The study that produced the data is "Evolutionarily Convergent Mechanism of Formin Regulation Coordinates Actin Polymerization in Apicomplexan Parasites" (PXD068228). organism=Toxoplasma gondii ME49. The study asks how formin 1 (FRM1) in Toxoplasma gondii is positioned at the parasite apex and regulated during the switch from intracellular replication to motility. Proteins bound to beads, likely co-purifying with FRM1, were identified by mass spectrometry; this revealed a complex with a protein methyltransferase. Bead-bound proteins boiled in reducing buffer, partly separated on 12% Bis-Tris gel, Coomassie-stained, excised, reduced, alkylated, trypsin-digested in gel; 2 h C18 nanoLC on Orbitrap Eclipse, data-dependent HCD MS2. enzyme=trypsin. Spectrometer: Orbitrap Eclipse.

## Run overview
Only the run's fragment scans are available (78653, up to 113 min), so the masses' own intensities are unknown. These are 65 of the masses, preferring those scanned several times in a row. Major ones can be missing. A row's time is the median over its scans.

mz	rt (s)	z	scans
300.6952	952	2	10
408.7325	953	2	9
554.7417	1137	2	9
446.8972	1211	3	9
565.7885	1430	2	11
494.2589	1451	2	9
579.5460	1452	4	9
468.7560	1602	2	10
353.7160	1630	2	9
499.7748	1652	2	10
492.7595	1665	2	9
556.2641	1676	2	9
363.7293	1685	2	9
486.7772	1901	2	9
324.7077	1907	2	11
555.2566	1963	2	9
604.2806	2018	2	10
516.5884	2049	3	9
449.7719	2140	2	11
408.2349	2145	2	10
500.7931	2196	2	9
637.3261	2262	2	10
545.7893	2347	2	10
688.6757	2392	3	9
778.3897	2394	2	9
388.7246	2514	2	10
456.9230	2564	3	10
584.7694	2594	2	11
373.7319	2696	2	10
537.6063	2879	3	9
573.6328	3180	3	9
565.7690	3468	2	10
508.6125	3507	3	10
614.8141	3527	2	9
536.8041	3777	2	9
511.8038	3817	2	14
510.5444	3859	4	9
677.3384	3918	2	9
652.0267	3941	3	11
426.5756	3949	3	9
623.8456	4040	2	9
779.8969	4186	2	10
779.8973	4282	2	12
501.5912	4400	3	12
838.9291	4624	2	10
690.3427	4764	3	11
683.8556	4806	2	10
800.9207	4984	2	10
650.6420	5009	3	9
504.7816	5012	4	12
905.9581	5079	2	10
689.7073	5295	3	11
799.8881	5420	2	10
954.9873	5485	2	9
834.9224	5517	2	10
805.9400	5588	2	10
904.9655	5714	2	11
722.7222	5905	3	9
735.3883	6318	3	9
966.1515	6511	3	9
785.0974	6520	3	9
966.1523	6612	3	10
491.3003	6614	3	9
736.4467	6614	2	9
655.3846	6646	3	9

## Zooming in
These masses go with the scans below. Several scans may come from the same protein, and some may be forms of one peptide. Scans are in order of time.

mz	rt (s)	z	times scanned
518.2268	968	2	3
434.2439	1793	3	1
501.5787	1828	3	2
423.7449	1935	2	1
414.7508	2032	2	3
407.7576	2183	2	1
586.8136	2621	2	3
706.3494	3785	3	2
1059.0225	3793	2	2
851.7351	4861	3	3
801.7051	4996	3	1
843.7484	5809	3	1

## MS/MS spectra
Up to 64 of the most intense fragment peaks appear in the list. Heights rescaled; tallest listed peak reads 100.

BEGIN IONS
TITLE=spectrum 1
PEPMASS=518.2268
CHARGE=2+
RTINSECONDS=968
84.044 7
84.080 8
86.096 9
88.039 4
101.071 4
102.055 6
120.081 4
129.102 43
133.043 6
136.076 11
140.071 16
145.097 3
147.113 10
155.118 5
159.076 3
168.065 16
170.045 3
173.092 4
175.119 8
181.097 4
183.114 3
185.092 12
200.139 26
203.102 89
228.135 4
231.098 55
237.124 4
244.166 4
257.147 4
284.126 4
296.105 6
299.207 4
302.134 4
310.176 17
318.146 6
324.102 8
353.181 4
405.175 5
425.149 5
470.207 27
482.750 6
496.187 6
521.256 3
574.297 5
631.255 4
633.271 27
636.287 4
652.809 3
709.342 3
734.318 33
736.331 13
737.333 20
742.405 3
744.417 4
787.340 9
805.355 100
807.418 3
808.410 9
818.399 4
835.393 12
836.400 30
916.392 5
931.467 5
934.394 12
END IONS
Best match: TEATYC[+57.0215]YK
Confidence: 99%
Alternatives: none found
Protein: SAG-related sequence SRS52A (SRS52A, A0A125YJA5)
Fragment matches: 84.04 imm E-H2O | 84.08 imm K-NH3 | 102.06 imm E | 129.10 y1-H2O | 133.04 imm C(cam) | 136.08 imm Y | 145.10 int AT-CO | 147.11 y1 | 173.09 int AT | 203.10 a2 | 231.10 b2 | 284.13 b3-H2O | 296.11 int YC[+57.0215]-CO | 302.13 b3 | 310.18 y2 | 324.10 int YC[+57.0215] | 425.15 int TYC[+57.0215] | 470.21 y3 | 496.19 int ATYC[+57.0215] | 633.27 y4 | 734.32 y5 | 787.34 y6-H2O | 805.36 y6 | 916.39 y7-H2O | 934.39 y7

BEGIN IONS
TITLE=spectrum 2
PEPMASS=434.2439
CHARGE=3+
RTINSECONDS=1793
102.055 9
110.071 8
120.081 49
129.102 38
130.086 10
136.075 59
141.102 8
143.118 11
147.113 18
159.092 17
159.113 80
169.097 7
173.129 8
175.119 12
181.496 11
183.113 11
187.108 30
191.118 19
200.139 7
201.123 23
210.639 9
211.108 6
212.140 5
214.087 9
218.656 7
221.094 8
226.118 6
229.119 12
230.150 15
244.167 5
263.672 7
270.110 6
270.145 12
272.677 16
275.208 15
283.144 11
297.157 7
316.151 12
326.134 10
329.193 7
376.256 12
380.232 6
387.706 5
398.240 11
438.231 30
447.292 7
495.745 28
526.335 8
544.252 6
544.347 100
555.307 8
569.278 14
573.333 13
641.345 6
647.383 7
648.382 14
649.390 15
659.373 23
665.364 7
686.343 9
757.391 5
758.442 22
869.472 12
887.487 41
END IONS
Best match: GGISVEVDPATKK
Confidence: 99%
Alternatives: none found
Protein: SAG-related sequence SRS52A (SRS52A, A0A125YJA5)
Fragment matches: 102.06 imm E | 129.10 y1-H2O | 130.09 y1-NH3 | 147.11 y1 | 200.14 a3 | 263.67 y5-H2O++ | 270.15 int PAT | 272.68 y5++ | 275.21 y2 | 297.16 b4-H2O | 316.15 int SVE | 376.26 y3 | 398.24 int PATK | 447.29 y4 | 526.34 y5-H2O | 544.35 y5 | 659.37 y6 | 758.44 y7 | 869.47 y8-H2O | 887.49 y8

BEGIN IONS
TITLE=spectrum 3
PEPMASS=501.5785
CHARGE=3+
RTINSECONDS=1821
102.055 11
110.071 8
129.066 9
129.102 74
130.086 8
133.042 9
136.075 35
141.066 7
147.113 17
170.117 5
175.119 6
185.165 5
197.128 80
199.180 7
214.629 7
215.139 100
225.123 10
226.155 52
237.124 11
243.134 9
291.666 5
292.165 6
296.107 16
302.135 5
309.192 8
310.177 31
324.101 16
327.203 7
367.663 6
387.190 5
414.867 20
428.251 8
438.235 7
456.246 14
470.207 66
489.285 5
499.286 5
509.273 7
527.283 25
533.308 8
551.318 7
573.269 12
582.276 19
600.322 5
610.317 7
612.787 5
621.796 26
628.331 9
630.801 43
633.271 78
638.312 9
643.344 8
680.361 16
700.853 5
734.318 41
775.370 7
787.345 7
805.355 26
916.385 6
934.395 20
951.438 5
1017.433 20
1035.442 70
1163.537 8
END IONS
Relative to scan 1, the neutral mass is about 467.27 Da heavier. Shared peaks include that scan's y1, y2, y3, y4, y5, y6 and y7.
Best match: ELPKTEATYC[+57.0215]YK
Confidence: 99%
Alternatives: none found
Protein: SAG-related sequence SRS52A (SRS52A, A0A125YJA5)
Fragment matches: 102.06 a1 | 129.10 y1-H2O | 130.09 y1-NH3 | 133.04 imm C(cam) | 136.08 imm Y | 147.11 y1 | 215.14 a2 | 225.12 b2-H2O | 226.16 int PK | 243.13 b2 | 292.17 y2-H2O | 296.11 int YC[+57.0215]-CO | 302.14 int TEA | 309.19 int PKT-H2O | 310.18 y2 | 324.10 int YC[+57.0215] | 327.20 int PKT | 367.66 y5++ | 456.25 int PKTE | 470.21 y3 | 527.28 int PKTEA | 551.32 b5-H2O | 573.27 y9-H2O++ | 582.28 y9++ | 621.80 y10-H2O++ | 628.33 int PKTEAT | 630.80 y10++ | 633.27 y4 | 680.36 b6-H2O | 734.32 y5 | 787.35 y6-H2O | 805.36 y6 | 916.39 y7-H2O | 934.40 y7 | 1017.43 y8-H2O | 1035.44 y8 | 1163.54 y9

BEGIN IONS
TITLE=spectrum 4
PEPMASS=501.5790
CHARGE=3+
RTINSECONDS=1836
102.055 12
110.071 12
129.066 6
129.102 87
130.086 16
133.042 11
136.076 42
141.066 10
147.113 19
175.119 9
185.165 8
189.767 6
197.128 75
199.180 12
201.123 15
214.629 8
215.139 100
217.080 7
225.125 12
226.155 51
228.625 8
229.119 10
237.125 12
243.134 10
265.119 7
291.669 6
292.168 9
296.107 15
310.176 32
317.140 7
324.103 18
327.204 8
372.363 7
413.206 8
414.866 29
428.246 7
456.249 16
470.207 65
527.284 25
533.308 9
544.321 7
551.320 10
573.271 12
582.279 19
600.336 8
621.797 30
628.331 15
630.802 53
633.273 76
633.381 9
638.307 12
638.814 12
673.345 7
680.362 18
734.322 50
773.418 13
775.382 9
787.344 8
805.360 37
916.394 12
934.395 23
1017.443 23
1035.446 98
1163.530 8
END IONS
The same precursor as scan 3 and at about the same time. The peaks in common include scan 3's y4, y5, y6, y7, y8, y9, y9++ and y10++.
Best match: ELPKTEATYC[+57.0215]YK
Confidence: 99%
Alternatives: none found
Protein: SAG-related sequence SRS52A (SRS52A, A0A125YJA5)
Fragment matches: 102.06 a1 | 129.10 y1-H2O | 130.09 y1-NH3 | 133.04 imm C(cam) | 136.08 imm Y | 147.11 y1 | 215.14 a2 | 225.13 b2-H2O | 226.16 int PK | 237.13 int TY-CO | 243.13 b2 | 265.12 int TY | 292.17 y2-H2O | 296.11 int YC[+57.0215]-CO | 310.18 y2 | 317.14 y4++ | 324.10 int YC[+57.0215] | 327.20 int PKT | 456.25 int PKTE | 470.21 y3 | 527.28 int PKTEA | 551.32 b5-H2O | 573.27 y9-H2O++ | 582.28 y9++ | 621.80 y10-H2O++ | 628.33 int PKTEAT | 630.80 y10++ | 633.27 y4 | 680.36 b6-H2O | 734.32 y5 | 787.34 y6-H2O | 805.36 y6 | 916.39 y7-H2O | 934.40 y7 | 1017.44 y8-H2O | 1035.45 y8 | 1163.53 y9

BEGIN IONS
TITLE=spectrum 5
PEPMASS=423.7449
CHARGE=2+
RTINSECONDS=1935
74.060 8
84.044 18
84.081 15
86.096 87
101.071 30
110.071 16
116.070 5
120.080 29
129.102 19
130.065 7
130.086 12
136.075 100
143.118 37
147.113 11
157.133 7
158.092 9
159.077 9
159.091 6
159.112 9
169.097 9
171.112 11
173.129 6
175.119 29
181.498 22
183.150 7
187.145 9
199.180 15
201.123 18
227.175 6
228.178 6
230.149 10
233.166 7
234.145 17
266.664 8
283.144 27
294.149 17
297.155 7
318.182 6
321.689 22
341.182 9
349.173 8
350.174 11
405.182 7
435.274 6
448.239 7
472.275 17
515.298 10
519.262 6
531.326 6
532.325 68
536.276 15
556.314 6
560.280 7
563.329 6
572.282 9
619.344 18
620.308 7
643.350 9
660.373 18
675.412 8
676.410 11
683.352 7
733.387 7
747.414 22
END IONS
Best match: VSQPLFR
Confidence: 90%
Alternatives: none found
Protein: Autophagy protein 5 (TGME49_230860, A0A125YY16)
Fragment matches: 84.04 imm Q-NH3 | 86.10 imm L/I | 101.07 imm Q | 120.08 imm F | 158.09 y1-NH3 | 159.11 a2 | 169.10 b2-H2O | 175.12 y1 | 266.66 y4++ | 297.16 b3-H2O | 435.27 y3 | 515.30 y4-NH3 | 532.33 y4 | 643.35 y5-NH3 | 660.37 y5 | 747.41 y6

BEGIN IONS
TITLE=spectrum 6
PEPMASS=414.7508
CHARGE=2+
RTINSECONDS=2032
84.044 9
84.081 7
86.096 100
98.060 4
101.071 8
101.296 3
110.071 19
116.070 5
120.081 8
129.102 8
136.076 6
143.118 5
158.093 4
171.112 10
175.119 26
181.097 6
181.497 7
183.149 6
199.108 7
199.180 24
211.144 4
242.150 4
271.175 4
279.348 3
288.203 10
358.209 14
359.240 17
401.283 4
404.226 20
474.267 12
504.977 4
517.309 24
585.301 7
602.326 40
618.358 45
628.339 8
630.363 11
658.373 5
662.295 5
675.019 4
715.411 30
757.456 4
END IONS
Best match: LLQDAIR
Confidence: 95%
Alternatives: none found
Protein: Uncharacterized protein (TGME49_310730, A0A125YQ26)
Fragment matches: 84.04 imm Q-NH3 | 86.10 imm L/I | 101.07 imm Q | 158.09 y1-NH3 | 175.12 y1 | 199.18 a2 | 242.15 int LQ | 271.18 y2-NH3 | 288.20 y2 | 358.21 y6++ | 359.24 y3 | 474.27 y4 | 585.30 y5-NH3 | 602.33 y5 | 715.41 y6

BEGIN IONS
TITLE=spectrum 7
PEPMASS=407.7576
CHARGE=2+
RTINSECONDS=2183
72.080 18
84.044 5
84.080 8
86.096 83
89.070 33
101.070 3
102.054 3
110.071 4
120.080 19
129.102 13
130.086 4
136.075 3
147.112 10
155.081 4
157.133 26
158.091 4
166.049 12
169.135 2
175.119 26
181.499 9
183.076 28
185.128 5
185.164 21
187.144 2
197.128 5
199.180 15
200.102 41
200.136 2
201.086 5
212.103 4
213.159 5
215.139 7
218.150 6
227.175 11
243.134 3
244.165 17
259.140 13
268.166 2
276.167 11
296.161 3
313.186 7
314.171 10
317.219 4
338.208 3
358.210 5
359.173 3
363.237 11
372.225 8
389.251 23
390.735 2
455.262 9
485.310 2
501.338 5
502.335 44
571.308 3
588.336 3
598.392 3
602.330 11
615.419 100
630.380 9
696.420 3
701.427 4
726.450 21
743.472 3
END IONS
Best match: AQLLLTR
Confidence: 90%
Alternatives: none found
Protein: Tetratricopeptide repeat-containing protein (TGME49_255340, A0A125YQ18)
Fragment matches: 84.04 imm Q-NH3 | 86.10 imm L/I | 101.07 imm Q | 158.09 y1-NH3 | 175.12 y1 | 183.08 b2-NH3 | 187.14 int LT-CO | 197.13 int LT-H2O | 199.18 int LL-CO | 200.10 b2 | 215.14 int LT | 227.18 int LL | 259.14 y2-NH3 | 276.17 y2 | 296.16 b3-NH3 | 313.19 b3 | 363.24 y6-H2O++ | 372.23 y3-NH3 | 389.25 y3 | 485.31 y4-NH3 | 502.34 y4 | 598.39 y5-NH3 | 615.42 y5 | 726.45 y6-NH3 | 743.47 y6

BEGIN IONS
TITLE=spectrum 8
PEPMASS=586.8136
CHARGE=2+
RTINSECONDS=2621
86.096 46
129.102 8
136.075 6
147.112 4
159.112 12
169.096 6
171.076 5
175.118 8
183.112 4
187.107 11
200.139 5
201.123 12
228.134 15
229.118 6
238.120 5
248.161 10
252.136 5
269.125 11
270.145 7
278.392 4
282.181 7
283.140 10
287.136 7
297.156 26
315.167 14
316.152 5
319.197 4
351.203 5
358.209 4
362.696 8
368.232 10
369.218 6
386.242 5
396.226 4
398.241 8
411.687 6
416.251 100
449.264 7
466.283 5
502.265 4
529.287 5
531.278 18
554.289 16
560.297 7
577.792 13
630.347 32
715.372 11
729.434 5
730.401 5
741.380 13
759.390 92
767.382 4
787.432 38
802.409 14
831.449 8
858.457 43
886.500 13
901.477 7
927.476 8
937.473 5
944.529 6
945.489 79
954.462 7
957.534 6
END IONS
Against scan 2, this peptide measures about 128.10 Da lighter. Shared peaks include scan 2's y1. Moved by the same mass: scan 2's y3 to 248.16 (y2 here), y4 to 319.20 (y3 here), y5 to 416.25 (y4 here), y6 to 531.28 (y5 here), y7 to 630.35 (y6 here).
Best match: GGISVEVDPATK
Confidence: 99%
Alternatives: none found
Protein: SAG-related sequence SRS52A (SRS52A, A0A125YJA5)
Fragment matches: 86.10 imm L/I | 129.10 y1-H2O | 147.11 y1 | 159.11 int SV-CO | 169.10 int PA | 183.11 int IS-H2O | 187.11 int SV | 200.14 a3 | 201.12 int IS | 228.13 b3 | 229.12 int VE | 248.16 y2 | 252.14 int PAT-H2O | 270.15 int PAT | 297.16 b4-H2O | 315.17 b4 | 316.15 int SVE | 319.20 y3 | 396.23 b5-H2O | 398.24 y4-H2O | 416.25 y4 | 531.28 y5 | 630.35 y6 | 741.38 y7-H2O | 759.39 y7 | 858.46 y8 | 927.48 y9-H2O | 945.49 y9

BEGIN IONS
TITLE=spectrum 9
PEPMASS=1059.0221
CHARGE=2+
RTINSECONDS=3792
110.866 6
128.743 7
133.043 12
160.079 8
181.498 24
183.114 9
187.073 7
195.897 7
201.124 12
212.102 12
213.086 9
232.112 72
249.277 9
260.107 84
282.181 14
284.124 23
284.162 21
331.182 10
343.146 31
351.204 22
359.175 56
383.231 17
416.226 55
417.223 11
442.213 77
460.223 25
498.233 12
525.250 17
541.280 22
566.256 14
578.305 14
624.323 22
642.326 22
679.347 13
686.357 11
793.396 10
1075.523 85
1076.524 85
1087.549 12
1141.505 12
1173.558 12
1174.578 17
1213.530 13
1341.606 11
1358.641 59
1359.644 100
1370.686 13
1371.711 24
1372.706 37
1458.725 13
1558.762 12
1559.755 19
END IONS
Best match: C[+57.0215]VVTVTVPADPNANTC[+57.0215]TVAK
Confidence: 90%
Alternatives: none found
Protein: SAG-related sequence SRS52A (SRS52A, A0A125YJA5)
Fragment matches: 133.04 a1 | 187.07 int AD | 201.12 y2-NH3 | 212.10 int PN | 213.09 int DP | 232.11 a2 | 260.11 b2 | 284.12 int PAD | 331.18 a3 | 359.18 b3 | 442.21 b4-H2O | 460.22 b4 | 498.23 int PNANT | 541.28 b5-H2O | 566.26 int PADPNA | 578.31 y5 | 642.33 b6-H2O | 679.35 y6 | 793.40 y7 | 1075.52 y10 | 1076.52 y10 isotope | 1341.61 y13-NH3 | 1358.64 y13 | 1558.76 y15 | 1559.76 y15 isotope

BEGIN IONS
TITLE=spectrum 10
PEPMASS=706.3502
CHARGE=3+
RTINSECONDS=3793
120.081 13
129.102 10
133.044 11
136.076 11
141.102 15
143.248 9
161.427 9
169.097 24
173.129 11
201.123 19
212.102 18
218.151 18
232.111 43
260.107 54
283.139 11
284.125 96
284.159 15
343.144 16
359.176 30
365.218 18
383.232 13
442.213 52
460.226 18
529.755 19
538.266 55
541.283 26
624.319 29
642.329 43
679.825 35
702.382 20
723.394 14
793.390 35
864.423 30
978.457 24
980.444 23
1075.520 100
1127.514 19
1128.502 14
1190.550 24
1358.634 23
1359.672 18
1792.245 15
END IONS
Same neutral mass as scan 9, in a different charge state and at about the same time. Recurring here: scan 9's b2, b3, b4, y7, y10 and y13.
Best match: C[+57.0215]VVTVTVPADPNANTC[+57.0215]TVAK
Confidence: 99%
Alternatives: none found
Protein: SAG-related sequence SRS52A (SRS52A, A0A125YJA5)
Fragment matches: 129.10 y1-H2O | 133.04 a1 | 141.10 int PA-CO | 169.10 int PA | 201.12 y2-NH3 | 212.10 int PN | 218.15 y2 | 232.11 a2 | 260.11 b2 | 283.14 int PNA | 284.13 int PAD | 359.18 b3 | 442.21 b4-H2O | 460.23 b4 | 529.76 y10-NH3++ | 538.27 y10++ | 541.28 b5-H2O | 642.33 b6-H2O | 679.83 y13++ | 793.39 y7 | 864.42 y8 | 978.46 y9 | 1075.52 y10 | 1190.55 y11 | 1358.63 y13

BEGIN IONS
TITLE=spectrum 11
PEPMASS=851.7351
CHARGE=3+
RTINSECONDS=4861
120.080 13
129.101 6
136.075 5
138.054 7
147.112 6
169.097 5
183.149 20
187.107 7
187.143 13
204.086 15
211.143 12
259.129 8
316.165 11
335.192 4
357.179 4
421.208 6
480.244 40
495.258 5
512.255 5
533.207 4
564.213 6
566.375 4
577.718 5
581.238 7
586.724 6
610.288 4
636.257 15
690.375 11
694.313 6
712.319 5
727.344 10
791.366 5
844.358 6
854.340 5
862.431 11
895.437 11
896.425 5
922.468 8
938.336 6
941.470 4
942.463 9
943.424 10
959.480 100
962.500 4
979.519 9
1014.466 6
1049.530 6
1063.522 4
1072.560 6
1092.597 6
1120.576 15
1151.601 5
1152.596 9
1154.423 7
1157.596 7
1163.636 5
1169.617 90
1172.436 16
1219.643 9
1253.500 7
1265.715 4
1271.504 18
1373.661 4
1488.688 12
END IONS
Best match: VSFSC[+57.0215]GTDM[+15.9949]GNVLPLPGDNNTITK
Confidence: 99%
Alternatives: none found
Protein: SAG-related sequence SRS52A (SRS52A, A0A125YJA5)
Fragment matches: 120.08 imm F | 129.10 y1-H2O | 147.11 y1 | 169.10 b2-H2O | 183.15 int LP-CO | 187.11 b2 | 211.14 int LP | 316.17 b3-H2O | 421.21 b4 | 480.24 y9++ | 581.24 b5 | 690.38 y6 | 854.34 b8 | 862.43 y8 | 941.47 y9-H2O | 942.46 y9-NH3 | 959.48 y9 | 1072.56 y10 | 1151.60 y11-H2O | 1152.60 y11-NH3 | 1154.42 b11-H2O | 1169.62 y11 | 1172.44 b11 | 1253.50 b12-H2O | 1271.50 b12

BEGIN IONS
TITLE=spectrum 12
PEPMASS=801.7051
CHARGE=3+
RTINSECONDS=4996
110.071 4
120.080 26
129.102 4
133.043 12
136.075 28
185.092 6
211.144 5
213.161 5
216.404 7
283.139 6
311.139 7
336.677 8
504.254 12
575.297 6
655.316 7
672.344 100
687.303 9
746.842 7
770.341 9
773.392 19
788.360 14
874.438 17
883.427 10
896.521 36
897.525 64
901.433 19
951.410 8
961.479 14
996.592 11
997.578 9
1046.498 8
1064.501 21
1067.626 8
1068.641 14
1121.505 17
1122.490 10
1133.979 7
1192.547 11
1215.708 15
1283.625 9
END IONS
Best match: LPEMTDTIYFAC[+57.0215]STTPASGANR
Confidence: 99%
Alternatives: none found
Protein: SAG-related sequence SRS52A (SRS52A, A0A125YJA5)
Fragment matches: 120.08 imm F | 133.04 imm C(cam) | 136.08 imm Y | 211.14 b2 | 311.14 int YF | 336.68 y7++ | 504.25 y5 | 575.30 y6 | 655.32 y7-NH3 | 672.34 y7 | 687.30 b6 | 770.34 b7-H2O | 773.39 y8 | 788.36 b7 | 874.44 y9 | 883.43 b8-H2O | 901.43 b8 | 961.48 y10 | 1046.50 b9-H2O | 1064.50 b9 | 1121.51 y11 | 1192.55 y12

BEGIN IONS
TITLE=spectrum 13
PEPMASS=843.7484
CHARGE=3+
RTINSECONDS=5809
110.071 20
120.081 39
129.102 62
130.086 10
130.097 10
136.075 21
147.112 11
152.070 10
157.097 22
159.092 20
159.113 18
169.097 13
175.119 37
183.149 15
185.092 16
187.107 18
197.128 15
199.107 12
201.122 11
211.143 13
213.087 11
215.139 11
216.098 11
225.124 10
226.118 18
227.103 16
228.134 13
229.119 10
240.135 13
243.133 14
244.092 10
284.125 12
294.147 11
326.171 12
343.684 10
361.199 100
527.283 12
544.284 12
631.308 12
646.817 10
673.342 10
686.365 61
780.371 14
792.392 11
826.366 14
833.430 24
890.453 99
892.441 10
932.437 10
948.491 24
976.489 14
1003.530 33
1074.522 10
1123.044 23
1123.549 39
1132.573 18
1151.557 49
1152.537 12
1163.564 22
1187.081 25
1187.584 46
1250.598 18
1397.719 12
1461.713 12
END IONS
Best match: GVAGPERPPSPSFSC[+57.0215]LGFPLDWR
Confidence: 99%
Alternatives: none found
Protein: Autophagy protein 5 (TGME49_230860, A0A125YY16)
Fragment matches: 120.08 imm F | 129.10 a2 | 157.10 b2 | 159.09 imm W | 175.12 y1 | 183.15 int PL-CO | 185.09 int PS | 199.11 int PE-CO | 201.12 int LD-CO | 211.14 int PL | 226.12 int AGP | 227.10 int PE | 228.13 b3 | 229.12 int LD | 284.13 int GPE | 326.17 int PLD | 343.68 y5++ | 361.20 y2 | 686.37 y5 | 833.43 y6 | 890.45 y7 | 948.49 b10 | 1003.53 y8 | 1074.52 y18++ | 1123.04 y19++ | 1123.55 y19++ isotope | 1132.57 b12 | 1151.56 y20++ | 1163.56 y9 | 1187.08 y21++ | 1187.58 y21++ isotope | 1250.60 y10

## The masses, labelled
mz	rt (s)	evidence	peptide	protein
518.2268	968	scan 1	TEATYC[+57.0215]YK	SRS52A
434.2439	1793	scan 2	GGISVEVDPATKK	SRS52A
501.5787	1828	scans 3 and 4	ELPKTEATYC[+57.0215]YK	SRS52A
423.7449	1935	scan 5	VSQPLFR	Autophagy protein 5 (A0A125YY16)
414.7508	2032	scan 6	LLQDAIR	Uncharacterized protein (A0A125YQ26)
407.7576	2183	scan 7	AQLLLTR	Tetratricopeptide repeat-containing protein (A0A125YQ18)
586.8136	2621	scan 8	GGISVEVDPATK	SRS52A
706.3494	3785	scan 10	C[+57.0215]VVTVTVPADPNANTC[+57.0215]TVAK	SRS52A
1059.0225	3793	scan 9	C[+57.0215]VVTVTVPADPNANTC[+57.0215]TVAK	SRS52A
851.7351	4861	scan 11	VSFSC[+57.0215]GTDM[+15.9949]GNVLPLPGDNNTITK	SRS52A
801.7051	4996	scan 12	LPEMTDTIYFAC[+57.0215]STTPASGANR	SRS52A
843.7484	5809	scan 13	GVAGPERPPSPSFSC[+57.0215]LGFPLDWR	Autophagy protein 5 (A0A125YY16)

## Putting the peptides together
- Scans 1, 2, 3, 4, 8, 9, 10, 11 and 12: 7 peptides of SAG-related sequence SRS52A (SRS52A, A0A125YJA5). These scans cover residues 52-88, 133-154, 173-192 and 259-270 of its 329 residues.
- Scans 5 and 13: 2 peptides of Autophagy protein 5 (TGME49_230860, A0A125YY16). These scans cover residues 79-85 and 259-281 of its 903 residues.